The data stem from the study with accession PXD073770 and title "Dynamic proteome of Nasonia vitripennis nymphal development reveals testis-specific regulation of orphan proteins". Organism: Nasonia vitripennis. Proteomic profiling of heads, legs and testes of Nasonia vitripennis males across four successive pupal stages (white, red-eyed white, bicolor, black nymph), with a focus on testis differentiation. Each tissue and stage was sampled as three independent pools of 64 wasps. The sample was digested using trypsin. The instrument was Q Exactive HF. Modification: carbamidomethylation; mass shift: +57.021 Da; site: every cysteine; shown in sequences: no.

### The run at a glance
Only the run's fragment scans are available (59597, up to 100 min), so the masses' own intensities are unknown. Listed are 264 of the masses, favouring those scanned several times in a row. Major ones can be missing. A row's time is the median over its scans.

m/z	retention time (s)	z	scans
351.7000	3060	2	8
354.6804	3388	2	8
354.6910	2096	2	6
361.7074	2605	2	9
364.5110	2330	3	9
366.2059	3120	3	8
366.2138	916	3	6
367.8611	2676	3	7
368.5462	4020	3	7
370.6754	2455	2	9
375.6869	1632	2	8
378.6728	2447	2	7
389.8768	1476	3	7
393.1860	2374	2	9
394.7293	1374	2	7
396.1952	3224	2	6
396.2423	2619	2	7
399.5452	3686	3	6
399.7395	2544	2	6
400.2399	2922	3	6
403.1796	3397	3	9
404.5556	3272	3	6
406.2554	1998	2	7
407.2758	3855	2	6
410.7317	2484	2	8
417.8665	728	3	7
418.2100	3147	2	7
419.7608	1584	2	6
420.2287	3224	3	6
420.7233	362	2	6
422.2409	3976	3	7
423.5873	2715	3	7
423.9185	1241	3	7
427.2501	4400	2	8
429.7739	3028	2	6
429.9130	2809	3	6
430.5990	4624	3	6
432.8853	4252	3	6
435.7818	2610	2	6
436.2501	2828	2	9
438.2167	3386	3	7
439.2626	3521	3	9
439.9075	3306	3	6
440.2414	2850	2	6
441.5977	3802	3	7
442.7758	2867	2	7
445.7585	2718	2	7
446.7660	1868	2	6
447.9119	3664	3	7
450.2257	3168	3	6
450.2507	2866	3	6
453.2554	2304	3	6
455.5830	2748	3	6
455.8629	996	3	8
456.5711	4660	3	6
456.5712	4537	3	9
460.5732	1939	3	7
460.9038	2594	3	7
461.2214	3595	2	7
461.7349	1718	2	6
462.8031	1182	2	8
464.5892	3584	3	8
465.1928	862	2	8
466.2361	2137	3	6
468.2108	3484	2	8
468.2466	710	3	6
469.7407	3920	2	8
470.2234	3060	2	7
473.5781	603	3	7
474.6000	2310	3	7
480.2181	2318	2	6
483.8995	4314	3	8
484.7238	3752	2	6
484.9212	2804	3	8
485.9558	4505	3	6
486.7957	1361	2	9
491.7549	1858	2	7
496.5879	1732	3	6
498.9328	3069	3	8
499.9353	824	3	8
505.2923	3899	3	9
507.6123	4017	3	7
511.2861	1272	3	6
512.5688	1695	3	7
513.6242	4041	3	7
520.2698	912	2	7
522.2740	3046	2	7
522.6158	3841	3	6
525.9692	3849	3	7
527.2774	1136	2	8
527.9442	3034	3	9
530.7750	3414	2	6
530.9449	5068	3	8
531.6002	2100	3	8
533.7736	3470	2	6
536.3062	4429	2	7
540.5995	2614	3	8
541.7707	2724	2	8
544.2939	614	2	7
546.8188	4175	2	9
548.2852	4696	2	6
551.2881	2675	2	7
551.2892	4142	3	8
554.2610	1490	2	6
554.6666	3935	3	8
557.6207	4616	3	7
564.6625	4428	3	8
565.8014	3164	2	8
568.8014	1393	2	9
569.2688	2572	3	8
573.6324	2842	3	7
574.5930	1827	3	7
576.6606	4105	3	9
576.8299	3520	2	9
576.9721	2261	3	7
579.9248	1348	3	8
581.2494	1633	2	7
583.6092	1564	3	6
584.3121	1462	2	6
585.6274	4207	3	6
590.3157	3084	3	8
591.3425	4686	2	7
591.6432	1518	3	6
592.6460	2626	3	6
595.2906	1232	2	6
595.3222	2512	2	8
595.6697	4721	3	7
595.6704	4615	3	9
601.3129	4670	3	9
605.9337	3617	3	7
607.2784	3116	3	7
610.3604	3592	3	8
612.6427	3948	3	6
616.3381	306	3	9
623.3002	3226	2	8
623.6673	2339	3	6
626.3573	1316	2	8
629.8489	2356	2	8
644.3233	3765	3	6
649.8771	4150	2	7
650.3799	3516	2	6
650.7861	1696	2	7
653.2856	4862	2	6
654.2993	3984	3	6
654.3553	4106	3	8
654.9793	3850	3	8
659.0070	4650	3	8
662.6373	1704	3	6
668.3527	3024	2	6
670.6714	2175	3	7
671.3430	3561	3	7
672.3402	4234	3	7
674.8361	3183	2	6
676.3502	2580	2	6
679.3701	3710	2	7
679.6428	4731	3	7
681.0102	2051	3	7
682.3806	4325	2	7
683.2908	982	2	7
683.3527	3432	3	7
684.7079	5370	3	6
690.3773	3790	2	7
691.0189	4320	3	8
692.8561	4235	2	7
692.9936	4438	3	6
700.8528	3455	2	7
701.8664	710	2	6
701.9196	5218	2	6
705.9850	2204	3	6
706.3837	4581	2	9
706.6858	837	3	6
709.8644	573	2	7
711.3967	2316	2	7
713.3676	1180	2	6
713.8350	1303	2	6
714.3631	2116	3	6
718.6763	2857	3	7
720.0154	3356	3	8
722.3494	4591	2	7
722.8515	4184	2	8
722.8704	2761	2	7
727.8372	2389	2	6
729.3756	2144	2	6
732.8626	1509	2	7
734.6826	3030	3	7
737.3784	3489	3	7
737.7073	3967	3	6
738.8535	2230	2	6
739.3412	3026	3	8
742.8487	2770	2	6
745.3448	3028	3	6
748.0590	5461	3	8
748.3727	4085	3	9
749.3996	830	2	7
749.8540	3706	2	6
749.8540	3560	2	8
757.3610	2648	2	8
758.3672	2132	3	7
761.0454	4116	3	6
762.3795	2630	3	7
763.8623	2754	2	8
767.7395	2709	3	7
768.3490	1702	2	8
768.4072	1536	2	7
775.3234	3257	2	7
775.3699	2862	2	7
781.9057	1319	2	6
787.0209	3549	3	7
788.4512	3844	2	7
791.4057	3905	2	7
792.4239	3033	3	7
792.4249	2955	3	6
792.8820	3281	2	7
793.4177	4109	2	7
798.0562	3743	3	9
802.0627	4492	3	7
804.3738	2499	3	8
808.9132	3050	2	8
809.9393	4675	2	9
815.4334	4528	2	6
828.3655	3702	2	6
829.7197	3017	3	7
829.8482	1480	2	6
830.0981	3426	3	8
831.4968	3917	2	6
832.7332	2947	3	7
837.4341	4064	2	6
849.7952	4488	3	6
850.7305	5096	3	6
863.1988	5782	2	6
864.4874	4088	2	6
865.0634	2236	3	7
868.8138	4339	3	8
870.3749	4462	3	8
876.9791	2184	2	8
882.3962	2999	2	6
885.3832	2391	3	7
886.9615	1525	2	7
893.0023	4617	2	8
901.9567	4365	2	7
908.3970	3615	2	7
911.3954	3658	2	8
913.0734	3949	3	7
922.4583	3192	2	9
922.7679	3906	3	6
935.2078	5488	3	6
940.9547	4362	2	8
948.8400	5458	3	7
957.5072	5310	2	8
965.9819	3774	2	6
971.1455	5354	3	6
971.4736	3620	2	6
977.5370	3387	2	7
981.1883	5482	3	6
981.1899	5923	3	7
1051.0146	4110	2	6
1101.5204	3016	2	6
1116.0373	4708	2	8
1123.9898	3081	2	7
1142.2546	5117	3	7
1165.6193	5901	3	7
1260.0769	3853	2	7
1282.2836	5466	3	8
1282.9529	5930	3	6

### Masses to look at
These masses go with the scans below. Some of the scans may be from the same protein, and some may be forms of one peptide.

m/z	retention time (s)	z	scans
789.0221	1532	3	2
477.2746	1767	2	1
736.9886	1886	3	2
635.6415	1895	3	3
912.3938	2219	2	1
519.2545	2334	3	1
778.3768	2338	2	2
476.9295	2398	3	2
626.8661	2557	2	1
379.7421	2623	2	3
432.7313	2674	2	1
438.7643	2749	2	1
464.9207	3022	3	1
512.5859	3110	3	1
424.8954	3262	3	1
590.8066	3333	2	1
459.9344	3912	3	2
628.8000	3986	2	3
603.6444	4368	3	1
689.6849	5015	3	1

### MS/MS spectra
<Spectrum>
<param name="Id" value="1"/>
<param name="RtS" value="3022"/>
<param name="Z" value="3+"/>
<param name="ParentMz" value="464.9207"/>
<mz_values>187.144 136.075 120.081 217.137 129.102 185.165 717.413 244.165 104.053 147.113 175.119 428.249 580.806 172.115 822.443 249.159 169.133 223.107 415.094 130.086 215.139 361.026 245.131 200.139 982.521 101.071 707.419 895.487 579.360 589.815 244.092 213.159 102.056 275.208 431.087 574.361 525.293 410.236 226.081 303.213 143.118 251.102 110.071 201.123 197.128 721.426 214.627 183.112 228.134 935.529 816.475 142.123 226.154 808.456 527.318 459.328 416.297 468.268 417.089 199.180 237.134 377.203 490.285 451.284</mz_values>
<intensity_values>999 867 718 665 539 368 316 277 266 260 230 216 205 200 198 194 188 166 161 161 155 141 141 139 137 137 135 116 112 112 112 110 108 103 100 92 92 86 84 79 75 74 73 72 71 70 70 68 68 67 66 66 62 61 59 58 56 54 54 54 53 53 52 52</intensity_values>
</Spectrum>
Peak labels:
175.12 y1 +R
303.21 y2 +K
416.30 y3 +I
579.36 y4 +Y
707.42 y5 +Q
822.44 y6 +D
935.53 y7 +L
468.27 y7(2+)
525.29 y8(2+) +N
589.82 y9(2+) +E
215.14 b2 +TI
200.14 y3-NH3(2+)
580.81 y9-H2O(2+)
197.13 b2-H2O
187.14 a2
101.07 Q immonium
102.06 E immonium
136.08 Y immonium
Interpretation: TIENLDQYIKR
Chance of being right: 0.99
Protein: Cytosolic purine 5'-nucleotidase (100121482, A0A7M7G6W2)
Probable co-eluting peptide: MLYSSSFDALKK, 3+, precursor 463.91. Ions: y1 147.11, b2 245.13, y2 275.21, y4 459.33, y6 721.43, y7 808.46, y8 895.49, y9 982.52

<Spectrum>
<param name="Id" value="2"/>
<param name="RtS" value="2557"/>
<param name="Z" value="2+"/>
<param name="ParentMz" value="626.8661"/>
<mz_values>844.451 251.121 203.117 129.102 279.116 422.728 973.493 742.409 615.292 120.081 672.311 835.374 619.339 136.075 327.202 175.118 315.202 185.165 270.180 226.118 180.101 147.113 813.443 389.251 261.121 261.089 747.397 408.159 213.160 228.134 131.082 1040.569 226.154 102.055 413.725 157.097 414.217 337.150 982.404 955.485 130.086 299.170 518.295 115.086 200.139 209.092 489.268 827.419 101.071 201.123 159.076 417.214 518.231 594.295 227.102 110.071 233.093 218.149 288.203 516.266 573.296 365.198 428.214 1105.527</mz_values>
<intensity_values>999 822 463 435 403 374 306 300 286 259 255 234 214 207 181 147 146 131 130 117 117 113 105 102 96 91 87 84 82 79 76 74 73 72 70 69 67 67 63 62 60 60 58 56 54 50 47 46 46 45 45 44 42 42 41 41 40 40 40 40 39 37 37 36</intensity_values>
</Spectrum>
Peak labels:
147.11 y1 +K
218.15 y2 +A
315.20 y3 +P
742.41 y8
813.44 y9 +A
1040.57 y11 +NL
213.16 b2 +IV
327.20 b3 +N
129.10 y1-H2O
130.09 y1-NH3
200.14 y2-H2O
201.12 y2-NH3
185.17 a2
Interpretation: IVNLAPSGSVPAK
Chance of being right: 0.90
Protein: Down syndrome cell adhesion molecule-like protein Dscam2 (A0A7M7QEL2)
Probable co-eluting peptide: FMEPQTETIR, 2+, precursor 626.31. Ions: y1 175.12, b2 279.12, y2 288.20, y3 389.25, b3 408.16, y4 518.30, y5 619.34, y6 747.40, y7 844.45, y8 973.49

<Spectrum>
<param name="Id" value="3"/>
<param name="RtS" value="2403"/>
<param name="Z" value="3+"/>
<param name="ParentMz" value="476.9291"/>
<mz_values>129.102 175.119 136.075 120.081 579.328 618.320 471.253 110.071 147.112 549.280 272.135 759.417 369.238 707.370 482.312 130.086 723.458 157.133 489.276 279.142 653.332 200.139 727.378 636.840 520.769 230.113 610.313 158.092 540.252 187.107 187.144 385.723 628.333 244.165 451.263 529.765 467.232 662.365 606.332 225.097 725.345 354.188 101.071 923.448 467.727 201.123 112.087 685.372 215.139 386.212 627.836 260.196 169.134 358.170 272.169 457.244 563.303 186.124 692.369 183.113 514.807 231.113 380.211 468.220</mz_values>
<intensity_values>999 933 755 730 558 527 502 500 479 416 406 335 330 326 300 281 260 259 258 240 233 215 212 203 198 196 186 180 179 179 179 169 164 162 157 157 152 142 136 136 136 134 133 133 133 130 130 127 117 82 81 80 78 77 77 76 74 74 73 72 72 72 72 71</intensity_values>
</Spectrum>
Peak labels:
175.12 y1 +R
549.28 y4 +CLT
662.37 y5 +I
759.42 y6 +P
380.21 y6(2+)
514.81 y8(2+) +RL
579.33 y9(2+) +E
636.84 y10(2+) +D
272.14 b2 +RD
279.14 b4(2+) +ER
520.77 b8(2+)
627.84 b10(2+) +LT
158.09 y1-NH3
186.12 y3-H2O(2+)
628.33 y10-NH3(2+)
540.25 b4-NH3
653.33 b5-NH3
471.25 parent-NH3(3+)
112.09 R-NH3 immonium
Interpretation: RDERLPICLTR
Chance of being right: 0.99
Protein: Cytosolic purine 5'-nucleotidase (100121482, A0A7M7G6W2)

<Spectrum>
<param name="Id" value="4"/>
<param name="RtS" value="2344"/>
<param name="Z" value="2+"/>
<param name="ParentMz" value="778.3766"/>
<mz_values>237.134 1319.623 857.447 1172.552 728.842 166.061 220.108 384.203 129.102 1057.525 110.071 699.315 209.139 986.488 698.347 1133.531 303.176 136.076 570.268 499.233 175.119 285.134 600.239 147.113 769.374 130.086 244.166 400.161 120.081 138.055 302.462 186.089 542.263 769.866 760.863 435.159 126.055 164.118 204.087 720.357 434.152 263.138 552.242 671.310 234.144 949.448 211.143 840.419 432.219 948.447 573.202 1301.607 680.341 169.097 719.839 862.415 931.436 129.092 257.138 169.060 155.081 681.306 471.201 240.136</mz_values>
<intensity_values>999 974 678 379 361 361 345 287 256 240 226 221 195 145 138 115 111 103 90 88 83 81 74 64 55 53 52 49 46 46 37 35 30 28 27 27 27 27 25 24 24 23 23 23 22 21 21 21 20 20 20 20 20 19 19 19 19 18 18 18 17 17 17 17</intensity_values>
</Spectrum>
Peak labels:
175.12 y1 +R
303.18 y2 +Q
432.22 y3 +E
857.45 y7
986.49 y8 +E
1057.53 y9 +A
1172.55 y10 +D
1319.62 y11 +F
728.84 y12(2+) +H
237.13 b2 +VH
384.20 b3 +F
499.23 b4 +D
570.27 b5 +A
699.32 b6 +E
840.42 y7-NH3
1301.61 y11-H2O
719.84 y12-H2O(2+)
209.14 a2
671.31 a6
769.37 parent-H2O(2+)
769.87 parent-NH3(2+)
257.14 internal-HF-CO
285.13 internal-HF
400.16 internal-HFD
471.20 internal-HFDA
110.07 H immonium
120.08 F immonium
Interpretation: VHFDAEPNTLEQR
Chance of being right: 0.99
Protein: Cytosolic purine 5'-nucleotidase (100121482, A0A7M7G6W2)

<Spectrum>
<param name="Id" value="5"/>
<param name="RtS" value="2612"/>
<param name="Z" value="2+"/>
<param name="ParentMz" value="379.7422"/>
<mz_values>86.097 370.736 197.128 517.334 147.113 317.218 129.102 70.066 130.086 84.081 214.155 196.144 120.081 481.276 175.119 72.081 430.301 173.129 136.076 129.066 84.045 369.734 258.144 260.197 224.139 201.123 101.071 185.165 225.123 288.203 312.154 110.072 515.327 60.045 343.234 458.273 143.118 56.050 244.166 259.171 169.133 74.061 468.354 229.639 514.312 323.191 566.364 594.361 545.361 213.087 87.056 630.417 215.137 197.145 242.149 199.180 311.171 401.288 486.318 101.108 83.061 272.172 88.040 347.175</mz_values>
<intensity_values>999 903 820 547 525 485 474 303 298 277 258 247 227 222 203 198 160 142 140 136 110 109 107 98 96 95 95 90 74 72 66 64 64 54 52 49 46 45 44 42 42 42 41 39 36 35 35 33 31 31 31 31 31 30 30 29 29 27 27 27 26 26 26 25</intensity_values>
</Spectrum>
Peak labels:
147.11 y1 +K
260.20 y2 +L
317.22 y3 +G
430.30 y4 +L
517.33 y5 +S
259.17 y5(2+)
630.42 y6 +I
242.15 b2 +QI
129.10 y1-H2O
130.09 y1-NH3
224.14 b2-H2O
225.12 b2-NH3
311.17 b3-H2O
312.15 b3-NH3
481.28 b5-H2O
594.36 b6-H2O
101.07 a1
214.16 a2
370.74 parent-H2O(2+)
173.13 internal-IS-CO
201.12 internal-IS
258.14 internal-SLG
60.05 S immonium
84.05 Q-NH3 immonium
84.08 K-NH3 immonium
86.10 L/I immonium
101.11 K immonium
Interpretation: QISLGLK
Chance of being right: 0.98
Protein: Cytosolic purine 5'-nucleotidase (100121482, A0A7M7G6W2)

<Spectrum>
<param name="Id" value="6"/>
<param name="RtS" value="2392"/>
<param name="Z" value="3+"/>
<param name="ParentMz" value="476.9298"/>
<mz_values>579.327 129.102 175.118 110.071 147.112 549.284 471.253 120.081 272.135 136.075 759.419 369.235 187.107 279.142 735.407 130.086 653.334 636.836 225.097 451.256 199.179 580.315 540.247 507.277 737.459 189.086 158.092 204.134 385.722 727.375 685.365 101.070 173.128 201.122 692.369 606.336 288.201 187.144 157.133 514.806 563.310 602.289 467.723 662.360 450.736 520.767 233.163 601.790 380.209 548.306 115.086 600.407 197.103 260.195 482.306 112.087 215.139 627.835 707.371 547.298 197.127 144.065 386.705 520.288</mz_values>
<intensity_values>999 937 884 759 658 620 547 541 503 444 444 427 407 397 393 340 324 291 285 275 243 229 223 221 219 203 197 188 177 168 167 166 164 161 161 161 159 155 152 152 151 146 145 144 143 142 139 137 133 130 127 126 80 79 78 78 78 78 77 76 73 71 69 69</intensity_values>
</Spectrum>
Same precursor as scan 3 and at about the same time. Shared peaks include scan 3's y1, y4, y5, y6, y6(2+), y8(2+), y9(2+) and y10(2+).
Peak labels:
175.12 y1 +R
549.28 y4 +CLT
662.36 y5 +I
759.42 y6 +P
380.21 y6(2+)
514.81 y8(2+) +RL
579.33 y9(2+) +E
636.84 y10(2+) +D
272.14 b2 +RD
279.14 b4(2+) +ER
520.77 b8(2+)
627.84 b10(2+) +LT
158.09 y1-NH3
540.25 b4-NH3
653.33 b5-NH3
471.25 parent-NH3(3+)
112.09 R-NH3 immonium
Interpretation: RDERLPICLTR
Chance of being right: 0.99
Protein: Cytosolic purine 5'-nucleotidase (100121482, A0A7M7G6W2)

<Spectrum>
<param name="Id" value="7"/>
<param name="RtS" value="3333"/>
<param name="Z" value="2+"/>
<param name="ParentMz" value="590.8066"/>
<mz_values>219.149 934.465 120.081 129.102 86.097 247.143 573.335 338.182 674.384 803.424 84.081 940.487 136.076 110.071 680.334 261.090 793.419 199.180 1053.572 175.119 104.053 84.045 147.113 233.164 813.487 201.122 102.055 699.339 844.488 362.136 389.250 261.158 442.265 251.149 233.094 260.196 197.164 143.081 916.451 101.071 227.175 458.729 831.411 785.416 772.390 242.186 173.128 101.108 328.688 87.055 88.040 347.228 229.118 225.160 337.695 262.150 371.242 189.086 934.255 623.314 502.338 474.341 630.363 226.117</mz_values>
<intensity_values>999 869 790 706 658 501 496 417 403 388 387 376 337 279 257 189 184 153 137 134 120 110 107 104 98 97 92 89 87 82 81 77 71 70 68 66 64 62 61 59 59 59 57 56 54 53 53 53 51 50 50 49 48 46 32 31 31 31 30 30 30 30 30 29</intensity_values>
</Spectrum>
Peak labels:
175.12 y1 +R
262.15 y2 +S
573.34 y5 +PTI
674.38 y6 +T
337.70 y6(2+)
803.42 y7 +E
934.47 y8 +M
247.14 b2 +FV
328.69 y6-H2O(2+)
785.42 y7-H2O
916.45 y8-H2O
458.73 y8-H2O(2+)
219.15 a2
173.13 internal-IS-CO
201.12 internal-IS
233.09 internal-ME-CO
261.09 internal-ME
362.14 internal-MET
84.05 E-H2O immonium
86.10 L/I immonium
102.06 E immonium
104.05 M immonium
120.08 F immonium
Interpretation: FVMETPTISR
Chance of being right: 0.99
Protein: Cytosolic purine 5'-nucleotidase (100121482, A0A7M7G6W2)

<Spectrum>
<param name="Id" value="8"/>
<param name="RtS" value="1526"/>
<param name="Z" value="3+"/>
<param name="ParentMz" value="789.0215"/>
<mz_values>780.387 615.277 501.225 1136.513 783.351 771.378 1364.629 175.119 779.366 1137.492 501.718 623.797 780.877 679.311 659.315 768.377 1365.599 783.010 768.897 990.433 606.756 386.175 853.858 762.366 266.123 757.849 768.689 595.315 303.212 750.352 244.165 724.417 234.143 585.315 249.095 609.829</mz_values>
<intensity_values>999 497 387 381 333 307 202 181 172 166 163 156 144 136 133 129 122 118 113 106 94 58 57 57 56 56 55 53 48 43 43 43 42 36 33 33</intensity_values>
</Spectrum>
Peak labels:
175.12 y1 +R
659.32 y6
1136.51 y10
1364.63 y12 +LD
990.43 y17(2+)
386.18 b3 +RND
501.23 b8(2+)
615.28 b10(2+) +LD
853.86 b14(2+)
606.76 b10-NH3(2+)
783.01 parent-H2O(3+)
783.35 parent-NH3(3+)
Interpretation: RNDRSEQDLDSFNEGNQGQR
Chance of being right: 0.90
Protein: Cytosolic purine 5'-nucleotidase (100121482, A0A7M7G6W2)

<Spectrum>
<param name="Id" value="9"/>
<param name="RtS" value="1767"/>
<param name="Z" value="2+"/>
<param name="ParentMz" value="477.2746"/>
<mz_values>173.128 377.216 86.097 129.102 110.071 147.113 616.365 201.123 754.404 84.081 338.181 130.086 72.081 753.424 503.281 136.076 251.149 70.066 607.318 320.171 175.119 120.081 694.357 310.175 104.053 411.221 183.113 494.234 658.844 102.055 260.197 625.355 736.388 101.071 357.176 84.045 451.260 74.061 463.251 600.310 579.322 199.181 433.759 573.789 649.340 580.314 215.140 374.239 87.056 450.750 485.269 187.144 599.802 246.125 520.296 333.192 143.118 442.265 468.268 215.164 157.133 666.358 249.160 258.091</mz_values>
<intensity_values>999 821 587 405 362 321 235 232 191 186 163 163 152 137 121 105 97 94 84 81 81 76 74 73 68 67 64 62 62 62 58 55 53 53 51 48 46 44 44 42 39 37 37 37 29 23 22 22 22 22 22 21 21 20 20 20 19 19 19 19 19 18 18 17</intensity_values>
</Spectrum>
Peak labels:
147.11 y1 +K
260.20 y2 +I
374.24 y3 +N
503.28 y4 +E
616.37 y5 +L
753.42 y6 +H
377.22 y6(2+)
433.76 y7(2+) +L
201.12 b2 +SL
338.18 b3 +H
580.31 b5 +LE
694.36 b6 +N
129.10 y1-H2O
130.09 y1-NH3
485.27 y4-H2O
183.11 b2-H2O
320.17 b3-H2O
173.13 a2
666.36 a6
468.27 parent-H2O(2+)
251.15 internal-LH
357.18 internal-LEN
494.23 internal-HLEN
84.05 E-H2O immonium
84.08 K-NH3 immonium
86.10 L/I immonium
87.06 N immonium
102.06 E immonium
110.07 H immonium
Interpretation: SLHLENIK
Chance of being right: 0.99
Protein: Cytosolic purine 5'-nucleotidase (100121482, A0A7M7G6W2)

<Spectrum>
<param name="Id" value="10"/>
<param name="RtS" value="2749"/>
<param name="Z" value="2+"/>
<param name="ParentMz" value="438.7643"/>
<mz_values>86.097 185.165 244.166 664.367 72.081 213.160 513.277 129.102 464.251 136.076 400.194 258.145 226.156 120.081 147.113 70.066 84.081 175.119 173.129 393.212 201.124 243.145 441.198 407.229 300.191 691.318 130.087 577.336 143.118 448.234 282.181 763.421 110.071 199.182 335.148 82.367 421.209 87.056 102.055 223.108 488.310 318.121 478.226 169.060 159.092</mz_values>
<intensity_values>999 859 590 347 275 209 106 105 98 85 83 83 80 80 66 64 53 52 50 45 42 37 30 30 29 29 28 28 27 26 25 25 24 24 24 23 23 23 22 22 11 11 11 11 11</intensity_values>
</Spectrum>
Peak labels:
147.11 y1 +K
244.17 y2 +P
407.23 y3 +Y
464.25 y4 +G
577.34 y5 +L
664.37 y6 +S
213.16 b2 +LV
300.19 b3 +S
129.10 y1-H2O
130.09 y1-NH3
226.16 y2-H2O
282.18 b3-H2O
185.17 a2
173.13 internal-SL-CO
201.12 internal-SL
258.15 internal-SLG
421.21 internal-SLGY
70.07 P immonium
72.08 V immonium
84.08 K-NH3 immonium
86.10 L/I immonium
136.08 Y immonium
Interpretation: LVSLGYPK
Chance of being right: 0.99
Protein: Cytosolic purine 5'-nucleotidase (100121482, A0A7M7G6W2)
Probable co-eluting peptide: RQDILNELCR, 3+, precursor 439.56. Ions: y1 175.12, y2 335.15, b3 400.19, y3 448.23, b4 513.28, y5 691.32

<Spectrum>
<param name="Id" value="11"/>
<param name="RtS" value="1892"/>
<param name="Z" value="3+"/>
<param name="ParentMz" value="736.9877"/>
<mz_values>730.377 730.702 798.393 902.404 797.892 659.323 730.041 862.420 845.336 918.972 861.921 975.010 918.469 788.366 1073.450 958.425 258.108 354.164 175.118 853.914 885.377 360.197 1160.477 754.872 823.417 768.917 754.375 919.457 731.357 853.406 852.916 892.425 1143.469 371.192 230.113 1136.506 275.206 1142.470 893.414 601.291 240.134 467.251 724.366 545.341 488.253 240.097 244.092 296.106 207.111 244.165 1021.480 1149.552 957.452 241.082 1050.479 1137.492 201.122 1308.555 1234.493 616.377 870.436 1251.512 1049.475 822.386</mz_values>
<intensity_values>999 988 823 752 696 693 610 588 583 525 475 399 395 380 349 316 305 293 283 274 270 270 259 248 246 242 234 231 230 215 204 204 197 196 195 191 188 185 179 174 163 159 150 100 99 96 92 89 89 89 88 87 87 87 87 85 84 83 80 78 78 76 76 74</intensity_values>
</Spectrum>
Compared with scan 8, this peptide measures about 156.10 Da lighter. Recurring here: that scan's y1, y6 and y10.
Peak labels:
175.12 y1 +R
360.20 y3 +GQ
488.25 y4 +Q
659.32 y6 +GN
788.37 y7 +E
902.40 y8 +N
1049.48 y9 +F
1136.51 y10 +S
1251.51 y11 +D
845.34 b7
958.43 b8 +L
1073.45 b9 +D
1160.48 b10 +S
885.38 y8-NH3
1234.49 y11-NH3
1142.47 b10-H2O
1143.47 b10-NH3
1050.48 y9+i
Interpretation: NDRSEQDLDSFNEGNQGQR
Chance of being right: 0.99
Protein: Cytosolic purine 5'-nucleotidase (100121482, A0A7M7G6W2)

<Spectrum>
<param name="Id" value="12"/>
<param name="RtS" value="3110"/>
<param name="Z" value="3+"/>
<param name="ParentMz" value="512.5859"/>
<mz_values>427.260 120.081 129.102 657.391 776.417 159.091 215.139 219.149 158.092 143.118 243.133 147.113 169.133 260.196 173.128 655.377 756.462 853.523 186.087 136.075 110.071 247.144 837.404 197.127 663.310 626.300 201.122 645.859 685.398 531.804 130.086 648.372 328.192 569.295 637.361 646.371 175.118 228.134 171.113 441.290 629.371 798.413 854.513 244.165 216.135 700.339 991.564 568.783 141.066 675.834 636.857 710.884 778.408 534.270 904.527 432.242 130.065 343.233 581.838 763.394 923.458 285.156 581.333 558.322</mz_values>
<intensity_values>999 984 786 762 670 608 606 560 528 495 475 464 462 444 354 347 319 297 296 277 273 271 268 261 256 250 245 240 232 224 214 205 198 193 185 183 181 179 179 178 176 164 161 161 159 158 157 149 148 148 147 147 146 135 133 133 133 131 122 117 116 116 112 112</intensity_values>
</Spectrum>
Peak labels:
147.11 y1 +K
260.20 y2 +L
432.24 y4 +GD
700.34 y6 +MH
837.40 y7 +H
568.78 y9(2+) +WI
626.30 y10(2+) +D
675.83 y11(2+) +V
186.09 b2 +NA
285.16 b3 +V
129.10 y1-H2O
130.09 y1-NH3
158.09 a2
110.07 H immonium
159.09 W immonium
Interpretation: NAVDWIHMHGDLK
Chance of being right: 0.99
Protein: Cytosolic purine 5'-nucleotidase (100121482, A0A7M7G6W2)

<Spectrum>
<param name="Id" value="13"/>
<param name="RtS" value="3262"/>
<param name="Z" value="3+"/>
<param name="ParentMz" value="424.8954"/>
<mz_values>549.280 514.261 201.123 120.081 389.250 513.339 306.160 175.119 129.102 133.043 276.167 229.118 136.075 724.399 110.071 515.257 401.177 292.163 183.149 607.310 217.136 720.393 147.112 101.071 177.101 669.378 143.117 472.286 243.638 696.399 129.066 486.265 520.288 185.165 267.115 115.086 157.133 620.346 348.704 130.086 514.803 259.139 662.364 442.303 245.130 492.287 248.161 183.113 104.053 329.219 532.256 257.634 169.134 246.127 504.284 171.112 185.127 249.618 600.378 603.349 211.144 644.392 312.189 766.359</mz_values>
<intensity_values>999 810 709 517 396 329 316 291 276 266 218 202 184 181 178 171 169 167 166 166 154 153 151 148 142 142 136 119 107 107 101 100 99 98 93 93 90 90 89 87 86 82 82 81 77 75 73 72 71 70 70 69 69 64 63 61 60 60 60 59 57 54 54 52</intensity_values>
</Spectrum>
Against scan 3, this peptide measures about 156.10 Da lighter. Recurring here: that scan's y1, y4, y5 and y8(2+).
Peak labels:
175.12 y1 +R
276.17 y2 +T
389.25 y3 +L
549.28 y4 +C
662.36 y5 +I
514.80 y8(2+) +RLP
401.18 b3 +DER
514.26 b4 +L
257.63 b4(2+)
306.16 b5(2+) +P
724.40 b6 +I
259.14 y2-NH3
532.26 y4-NH3
486.27 a4
696.40 a6
133.04 C(cam) immonium
Interpretation: DERLPICLTR
Chance of being right: 0.99
Protein: Cytosolic purine 5'-nucleotidase (100121482, A0A7M7G6W2)

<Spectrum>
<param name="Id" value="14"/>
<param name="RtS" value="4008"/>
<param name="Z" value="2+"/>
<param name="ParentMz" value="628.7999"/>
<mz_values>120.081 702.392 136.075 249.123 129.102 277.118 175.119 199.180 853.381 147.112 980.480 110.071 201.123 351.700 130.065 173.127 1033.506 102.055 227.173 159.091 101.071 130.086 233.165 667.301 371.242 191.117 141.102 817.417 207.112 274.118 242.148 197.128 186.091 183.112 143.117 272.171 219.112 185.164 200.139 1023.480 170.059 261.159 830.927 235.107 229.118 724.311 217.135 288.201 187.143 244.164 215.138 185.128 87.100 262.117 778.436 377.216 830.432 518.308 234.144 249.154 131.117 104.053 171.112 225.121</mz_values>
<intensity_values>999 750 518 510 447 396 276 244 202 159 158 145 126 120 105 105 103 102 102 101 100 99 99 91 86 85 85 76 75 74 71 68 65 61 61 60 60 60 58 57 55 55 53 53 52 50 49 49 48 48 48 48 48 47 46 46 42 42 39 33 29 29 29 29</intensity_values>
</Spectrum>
Peak labels:
175.12 y1 +R
371.24 y3 +PV
518.31 y4 +F
702.39 y6 +PS
351.70 y6(2+)
817.42 y7 +D
980.48 y8 +Y
277.12 b2 +FE
249.12 a2
197.13 internal-PV
207.11 internal-SF-CO
235.11 internal-SF
102.06 E immonium
120.08 F immonium
136.08 Y immonium
Interpretation: FEYDPSFPVR
Chance of being right: 0.99
Protein: Cytosolic purine 5'-nucleotidase (100121482, A0A7M7G6W2)

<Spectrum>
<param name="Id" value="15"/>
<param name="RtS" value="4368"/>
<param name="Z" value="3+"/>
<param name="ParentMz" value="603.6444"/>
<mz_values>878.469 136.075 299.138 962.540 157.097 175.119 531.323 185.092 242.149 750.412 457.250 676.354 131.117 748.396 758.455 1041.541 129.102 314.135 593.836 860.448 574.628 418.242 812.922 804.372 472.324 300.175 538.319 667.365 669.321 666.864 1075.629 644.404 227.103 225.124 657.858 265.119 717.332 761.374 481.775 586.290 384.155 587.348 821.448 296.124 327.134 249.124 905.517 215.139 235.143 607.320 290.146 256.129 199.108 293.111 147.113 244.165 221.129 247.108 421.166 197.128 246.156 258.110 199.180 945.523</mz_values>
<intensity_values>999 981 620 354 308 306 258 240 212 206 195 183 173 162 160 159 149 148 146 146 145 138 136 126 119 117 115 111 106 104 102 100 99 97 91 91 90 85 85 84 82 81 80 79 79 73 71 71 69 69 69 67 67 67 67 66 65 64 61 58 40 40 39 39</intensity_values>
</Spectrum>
Peak labels:
175.12 y1 +R
290.15 y2 +D
418.24 y3 +K
531.32 y4 +L
644.40 y5 +L
758.46 y6 +N
905.52 y7 +F
962.54 y8 +G
481.78 y8(2+)
1075.63 y9 +L
538.32 y9(2+)
666.86 y11(2+) +EQ
748.40 y12(2+) +Y
812.92 y13(2+) +E
185.09 b2 +SP
314.14 b3 +E
945.52 y8-NH3
593.84 y10-NH3(2+)
657.86 y11-H2O(2+)
296.12 b3-H2O
157.10 a2
199.11 internal-PE-CO
227.10 internal-PE
242.15 internal-QL
258.11 internal-EQ
265.12 internal-EY-CO
293.11 internal-EY
136.08 Y immonium
667.37 y11(2+)+i
Interpretation: SPEYEQLGFNLLKDR
Chance of being right: 0.99
Protein: Cytosolic purine 5'-nucleotidase (100121482, A0A7M7G6W2)
Probable co-eluting peptide: KGEEIFGVFSMEPNAR, 3+, precursor 604.30. Ions: y2 246.16, y4 457.25, y5 586.29, y6 717.33, b8 860.45

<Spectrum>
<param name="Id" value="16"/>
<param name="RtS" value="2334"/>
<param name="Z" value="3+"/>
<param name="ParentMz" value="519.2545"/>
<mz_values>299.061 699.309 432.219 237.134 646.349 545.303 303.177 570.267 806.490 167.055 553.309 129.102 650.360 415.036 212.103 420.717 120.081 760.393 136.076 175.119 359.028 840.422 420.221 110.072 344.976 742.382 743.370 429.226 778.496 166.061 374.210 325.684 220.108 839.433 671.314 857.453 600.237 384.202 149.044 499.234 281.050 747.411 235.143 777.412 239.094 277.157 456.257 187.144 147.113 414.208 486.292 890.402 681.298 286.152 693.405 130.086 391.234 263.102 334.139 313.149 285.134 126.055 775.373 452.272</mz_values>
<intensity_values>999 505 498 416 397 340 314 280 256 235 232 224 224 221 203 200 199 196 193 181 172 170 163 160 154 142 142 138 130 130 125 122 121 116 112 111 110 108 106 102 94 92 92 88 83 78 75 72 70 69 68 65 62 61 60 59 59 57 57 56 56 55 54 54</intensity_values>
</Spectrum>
Same neutral mass as scan 4, in a different charge state and at about the same time. The peaks in common include that scan's b3, b4, b5, b6, y1, y2, y3 and y7.
Peak labels:
175.12 y1 +R
303.18 y2 +Q
432.22 y3 +E
545.30 y4 +L
646.35 y5 +T
760.39 y6 +N
857.45 y7 +P
429.23 y7(2+)
237.13 b2 +VH
384.20 b3 +F
499.23 b4 +D
570.27 b5 +A
699.31 b6 +E
286.15 y2-NH3
414.21 y3-H2O
742.38 y6-H2O
743.37 y6-NH3
839.43 y7-H2O
840.42 y7-NH3
420.22 y7-H2O(2+)
420.72 y7-NH3(2+)
681.30 b6-H2O
671.31 a6
212.10 internal-PN
263.10 internal-FD
285.13 internal-HF
313.15 internal-PNT
334.14 internal-FDA
110.07 H immonium
120.08 F immonium
Interpretation: VHFDAEPNTLEQR
Chance of being right: 0.99
Protein: Cytosolic purine 5'-nucleotidase (100121482, A0A7M7G6W2)

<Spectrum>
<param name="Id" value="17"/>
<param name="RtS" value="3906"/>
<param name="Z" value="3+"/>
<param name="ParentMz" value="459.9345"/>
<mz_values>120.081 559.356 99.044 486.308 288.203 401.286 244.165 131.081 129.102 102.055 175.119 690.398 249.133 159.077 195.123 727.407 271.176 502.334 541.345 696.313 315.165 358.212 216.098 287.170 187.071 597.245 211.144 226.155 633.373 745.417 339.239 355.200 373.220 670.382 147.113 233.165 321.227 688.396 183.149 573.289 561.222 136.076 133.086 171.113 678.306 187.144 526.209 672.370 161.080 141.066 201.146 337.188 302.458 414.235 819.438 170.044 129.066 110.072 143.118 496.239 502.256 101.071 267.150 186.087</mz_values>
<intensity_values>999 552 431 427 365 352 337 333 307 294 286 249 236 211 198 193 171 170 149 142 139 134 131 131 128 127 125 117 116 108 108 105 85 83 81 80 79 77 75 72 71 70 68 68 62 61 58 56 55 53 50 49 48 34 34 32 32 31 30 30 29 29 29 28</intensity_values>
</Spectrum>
Peak labels:
175.12 y1 +R
288.20 y2 +L
401.29 y3 +I
201.15 y3(2+)
502.33 y4 +T
559.36 y5 +G
688.40 y6 +E
745.42 y7 +G
226.16 b2 +KP
339.24 b3 +L
486.31 b4 +F
633.37 b5 +F
690.40 b6 +G
819.44 b7 +E
271.18 y2-NH3
541.35 y5-H2O
670.38 y6-H2O
727.41 y7-H2O
321.23 b3-H2O
337.19 b6-NH3(2+)
131.08 internal-GT-CO
141.07 internal-GT-H2O
159.08 internal-GT
183.15 internal-PL-CO
187.07 internal-GE
211.14 internal-PL
358.21 internal-PLF
102.06 E immonium
120.08 F immonium
Interpretation: KPLFFGEGTILR
Chance of being right: 0.99
Protein: Cytosolic purine 5'-nucleotidase (100121482, A0A7M7G6W2)

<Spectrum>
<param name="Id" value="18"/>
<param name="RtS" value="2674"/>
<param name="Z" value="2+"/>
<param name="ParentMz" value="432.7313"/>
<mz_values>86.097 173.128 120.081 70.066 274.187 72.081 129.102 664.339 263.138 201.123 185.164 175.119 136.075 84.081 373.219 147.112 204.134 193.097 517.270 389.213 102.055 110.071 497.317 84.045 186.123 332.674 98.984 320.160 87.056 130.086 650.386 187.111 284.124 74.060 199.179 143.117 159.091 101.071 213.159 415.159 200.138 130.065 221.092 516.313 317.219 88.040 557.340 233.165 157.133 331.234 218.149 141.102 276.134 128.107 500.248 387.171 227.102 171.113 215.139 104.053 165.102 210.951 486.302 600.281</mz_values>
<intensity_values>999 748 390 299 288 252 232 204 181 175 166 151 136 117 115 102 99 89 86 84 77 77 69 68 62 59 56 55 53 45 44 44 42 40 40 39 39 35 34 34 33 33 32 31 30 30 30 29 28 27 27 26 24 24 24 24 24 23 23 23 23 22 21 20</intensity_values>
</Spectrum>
Peak labels:
175.12 y1 +R
274.19 y2 +V
389.21 y3 +D
517.27 y4 +Q
664.34 y5 +F
332.67 y5(2+)
201.12 b2 +SI
500.25 y4-NH3
173.13 a2
276.13 internal-FQ
72.08 V immonium
84.05 Q-NH3 immonium
86.10 L/I immonium
88.04 D immonium
101.07 Q immonium
120.08 F immonium
Interpretation: SIFQDVR
Chance of being right: 0.75
Protein: Cytosolic purine 5'-nucleotidase (100121482, A0A7M7G6W2), if the peptide is right
Probable co-eluting peptide: VRVAAIEALPTR, 3+, precursor 432.60. Ions: y3 373.22, y4 486.30, b5 497.32, y5 557.34

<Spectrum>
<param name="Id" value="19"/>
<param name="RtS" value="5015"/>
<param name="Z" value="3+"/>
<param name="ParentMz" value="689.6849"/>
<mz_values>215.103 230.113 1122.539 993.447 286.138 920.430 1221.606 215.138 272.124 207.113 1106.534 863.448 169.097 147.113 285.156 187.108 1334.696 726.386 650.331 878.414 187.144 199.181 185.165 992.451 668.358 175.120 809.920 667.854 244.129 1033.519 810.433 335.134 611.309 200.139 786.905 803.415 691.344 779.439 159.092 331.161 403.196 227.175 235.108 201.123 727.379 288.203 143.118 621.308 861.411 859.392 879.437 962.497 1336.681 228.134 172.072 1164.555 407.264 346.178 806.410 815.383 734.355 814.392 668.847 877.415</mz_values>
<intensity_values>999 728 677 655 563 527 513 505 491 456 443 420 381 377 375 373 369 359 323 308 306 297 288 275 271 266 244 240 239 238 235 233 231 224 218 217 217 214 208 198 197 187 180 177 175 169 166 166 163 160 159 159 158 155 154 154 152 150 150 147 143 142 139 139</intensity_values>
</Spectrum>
Peak labels:
147.11 y1 +K
407.26 y3 +FL
726.39 y6 +GFD
863.45 y7 +H
962.50 y8 +V
1122.54 y9 +C
1221.61 y10 +V
611.31 y10(2+)
1334.70 y11 +L
667.85 y11(2+)
809.92 y14(2+) +GNI
215.10 b2 +VD
286.14 b3 +A
691.34 b13-NH3(2+)
187.11 a2
285.16 internal-GNI
335.13 internal-YGN
668.36 y11(2+)+i
Interpretation: VDAYGNILVCVHGFDFLK
Chance of being right: 0.99
Protein: Cytosolic purine 5'-nucleotidase (100121482, A0A7M7G6W2)

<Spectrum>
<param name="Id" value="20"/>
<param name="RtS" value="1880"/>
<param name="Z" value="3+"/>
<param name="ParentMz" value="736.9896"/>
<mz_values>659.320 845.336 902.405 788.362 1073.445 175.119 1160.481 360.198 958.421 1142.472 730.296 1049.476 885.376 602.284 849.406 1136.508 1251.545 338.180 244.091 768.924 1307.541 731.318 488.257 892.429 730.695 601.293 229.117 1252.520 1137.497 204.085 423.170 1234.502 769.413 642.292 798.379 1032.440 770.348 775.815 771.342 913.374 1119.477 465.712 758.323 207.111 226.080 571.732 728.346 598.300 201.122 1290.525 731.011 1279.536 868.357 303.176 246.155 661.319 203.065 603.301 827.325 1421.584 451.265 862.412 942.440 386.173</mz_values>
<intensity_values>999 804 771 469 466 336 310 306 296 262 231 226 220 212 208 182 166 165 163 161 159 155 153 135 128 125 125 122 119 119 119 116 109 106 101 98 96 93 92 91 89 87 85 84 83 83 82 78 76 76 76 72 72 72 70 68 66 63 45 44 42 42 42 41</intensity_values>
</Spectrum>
The same precursor as scan 11 and at about the same time. Shared peaks include scan 11's y1, y3, y4, y6, y7, y8, y9 and y10.
Peak labels:
175.12 y1 +R
303.18 y2 +Q
360.20 y3 +G
488.26 y4 +Q
659.32 y6 +GN
788.36 y7 +E
902.41 y8 +N
1049.48 y9 +F
1136.51 y10 +S
1251.55 y11 +D
386.17 b3 +NDR
845.34 b7
423.17 b7(2+)
958.42 b8 +L
1073.45 b9 +D
1160.48 b10 +S
1307.54 b11 +F
1421.58 b12 +N
775.82 b13(2+) +E
642.29 y6-NH3
770.35 y7-H2O
771.34 y7-NH3
885.38 y8-NH3
1032.44 y9-NH3
1119.48 y10-NH3
1234.50 y11-NH3
827.33 b7-H2O
1142.47 b10-H2O
571.73 b10-H2O(2+)
1290.53 b11-NH3
731.32 parent-NH3(3+)
201.12 internal-DL-CO
203.07 internal-DS
229.12 internal-DL
244.09 internal-QD
Interpretation: NDRSEQDLDSFNEGNQGQR
Chance of being right: 0.99
Protein: Cytosolic purine 5'-nucleotidase (100121482, A0A7M7G6W2)

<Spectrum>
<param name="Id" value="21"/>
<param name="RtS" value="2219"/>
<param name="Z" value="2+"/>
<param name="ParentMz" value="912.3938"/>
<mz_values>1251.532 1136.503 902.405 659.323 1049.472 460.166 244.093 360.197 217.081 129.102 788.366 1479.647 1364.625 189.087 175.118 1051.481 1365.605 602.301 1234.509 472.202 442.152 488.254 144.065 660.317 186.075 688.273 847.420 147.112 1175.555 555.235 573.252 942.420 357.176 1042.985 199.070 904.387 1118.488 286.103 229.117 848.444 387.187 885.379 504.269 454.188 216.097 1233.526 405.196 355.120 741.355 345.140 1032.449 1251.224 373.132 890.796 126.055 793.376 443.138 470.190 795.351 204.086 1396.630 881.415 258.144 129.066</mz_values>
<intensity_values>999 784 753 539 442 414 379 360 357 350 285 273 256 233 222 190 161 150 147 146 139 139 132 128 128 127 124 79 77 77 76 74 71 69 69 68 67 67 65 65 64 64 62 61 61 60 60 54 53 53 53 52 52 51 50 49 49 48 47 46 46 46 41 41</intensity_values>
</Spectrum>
Compared with scan 11, this peptide measures about 385.17 Da lighter. Shared peaks include scan 11's y3, y4, y6, y7, y8, y9, y10 and y11. Moved by the same mass: that scan's b7 to 460.17 (b4 here), b8 to 573.25 (b5 here), b9 to 688.27 (b6 here).
Peak labels:
175.12 y1 +R
360.20 y3 +GQ
488.25 y4 +Q
602.30 y5 +N
659.32 y6 +G
788.37 y7 +E
902.41 y8 +N
1049.47 y9 +F
1136.50 y10 +S
1251.53 y11 +D
1364.63 y12 +L
1479.65 y13 +D
217.08 b2 +SE
345.14 b3 +Q
460.17 b4 +D
573.25 b5 +L
688.27 b6 +D
885.38 y8-NH3
1032.45 y9-NH3
1118.49 y10-H2O
1233.53 y11-H2O
1234.51 y11-NH3
795.35 y14-H2O(2+)
199.07 b2-H2O
442.15 b4-H2O
443.14 b4-NH3
555.24 b5-H2O
189.09 a2
216.10 internal-QD-CO
229.12 internal-DL
244.09 internal-QD
357.18 internal-QDL
373.13 internal-EQD
472.20 internal-QDLD
Interpretation: SEQDLDSFNEGNQGQR
Chance of being right: 0.99
Protein: Cytosolic purine 5'-nucleotidase (100121482, A0A7M7G6W2)

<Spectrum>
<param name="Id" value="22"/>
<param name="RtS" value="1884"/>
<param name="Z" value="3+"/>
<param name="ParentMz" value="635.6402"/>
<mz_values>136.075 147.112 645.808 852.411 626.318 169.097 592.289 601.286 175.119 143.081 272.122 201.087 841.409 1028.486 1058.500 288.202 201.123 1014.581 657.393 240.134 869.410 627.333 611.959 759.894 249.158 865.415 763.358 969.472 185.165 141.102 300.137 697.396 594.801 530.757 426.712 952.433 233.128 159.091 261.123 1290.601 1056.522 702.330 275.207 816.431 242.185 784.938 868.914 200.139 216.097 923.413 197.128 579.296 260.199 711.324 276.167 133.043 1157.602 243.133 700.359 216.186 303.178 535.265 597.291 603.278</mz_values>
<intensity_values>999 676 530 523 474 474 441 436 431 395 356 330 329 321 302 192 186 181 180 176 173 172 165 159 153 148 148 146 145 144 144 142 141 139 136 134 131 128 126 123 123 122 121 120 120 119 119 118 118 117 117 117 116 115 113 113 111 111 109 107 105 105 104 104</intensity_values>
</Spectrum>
Peak labels:
175.12 y1 +R
303.18 y2 +Q
1056.52 y9
597.29 y10(2+) +H
1290.60 y11 +P
645.81 y11(2+)
711.32 y12(2+) +M
868.91 y15(2+) +AML
611.96 y16(3+) +P
169.10 b2 +AP
240.13 b3 +A
702.33 y12-H2O(2+)
141.10 a2
869.41 y15(2+)+i
Interpretation: APAMLMPHESTVAHEQR
Chance of being right: 0.98
Protein: Cytosolic purine 5'-nucleotidase (100121482, A0A7M7G6W2)

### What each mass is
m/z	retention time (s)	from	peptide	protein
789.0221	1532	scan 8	RNDRSEQDLDSFNEGNQGQR	Cytosolic purine 5'-nucleotidase (A0A7M7G6W2)
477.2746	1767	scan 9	SLHLENIK	Cytosolic purine 5'-nucleotidase (A0A7M7G6W2)
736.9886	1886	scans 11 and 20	NDRSEQDLDSFNEGNQGQR	Cytosolic purine 5'-nucleotidase (A0A7M7G6W2)
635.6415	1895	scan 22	APAMLMPHESTVAHEQR	Cytosolic purine 5'-nucleotidase (A0A7M7G6W2)
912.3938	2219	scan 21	SEQDLDSFNEGNQGQR	Cytosolic purine 5'-nucleotidase (A0A7M7G6W2)
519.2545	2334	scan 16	VHFDAEPNTLEQR	Cytosolic purine 5'-nucleotidase (A0A7M7G6W2)
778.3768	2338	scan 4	VHFDAEPNTLEQR	Cytosolic purine 5'-nucleotidase (A0A7M7G6W2)
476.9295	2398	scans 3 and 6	RDERLPICLTR	Cytosolic purine 5'-nucleotidase (A0A7M7G6W2)
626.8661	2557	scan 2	IVNLAPSGSVPAK	Down syndrome cell adhesion molecule-like protein Dscam2 (A0A7M7QEL2)
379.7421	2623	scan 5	QISLGLK	Cytosolic purine 5'-nucleotidase (A0A7M7G6W2)
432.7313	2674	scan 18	SIFQDVR (uncertain)	Cytosolic purine 5'-nucleotidase (A0A7M7G6W2), if the peptide is right
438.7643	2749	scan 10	LVSLGYPK	Cytosolic purine 5'-nucleotidase (A0A7M7G6W2)
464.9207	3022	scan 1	TIENLDQYIKR	Cytosolic purine 5'-nucleotidase (A0A7M7G6W2)
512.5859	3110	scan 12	NAVDWIHMHGDLK	Cytosolic purine 5'-nucleotidase (A0A7M7G6W2)
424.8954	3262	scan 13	DERLPICLTR	Cytosolic purine 5'-nucleotidase (A0A7M7G6W2)
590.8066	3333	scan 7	FVMETPTISR	Cytosolic purine 5'-nucleotidase (A0A7M7G6W2)
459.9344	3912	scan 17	KPLFFGEGTILR	Cytosolic purine 5'-nucleotidase (A0A7M7G6W2)
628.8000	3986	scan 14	FEYDPSFPVR	Cytosolic purine 5'-nucleotidase (A0A7M7G6W2)
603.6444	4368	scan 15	SPEYEQLGFNLLKDR	Cytosolic purine 5'-nucleotidase (A0A7M7G6W2)
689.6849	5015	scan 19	VDAYGNILVCVHGFDFLK	Cytosolic purine 5'-nucleotidase (A0A7M7G6W2)

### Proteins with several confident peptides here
- Scans 1, 3, 4, 5, 6, 7, 8, 9, 10, 11, 12, 13, 14, 15, 16, 17, 19, 20, 21 and 22: 17 peptides of Cytosolic purine 5'-nucleotidase (100121482, A0A7M7G6W2). These scans cover residues 22-34, 42-68, 83-90, 105-127, 132-141, 155-172, 247-259, 262-282, 337-348 and 524-550 of its 635 residues. Scan 18 may belong here too.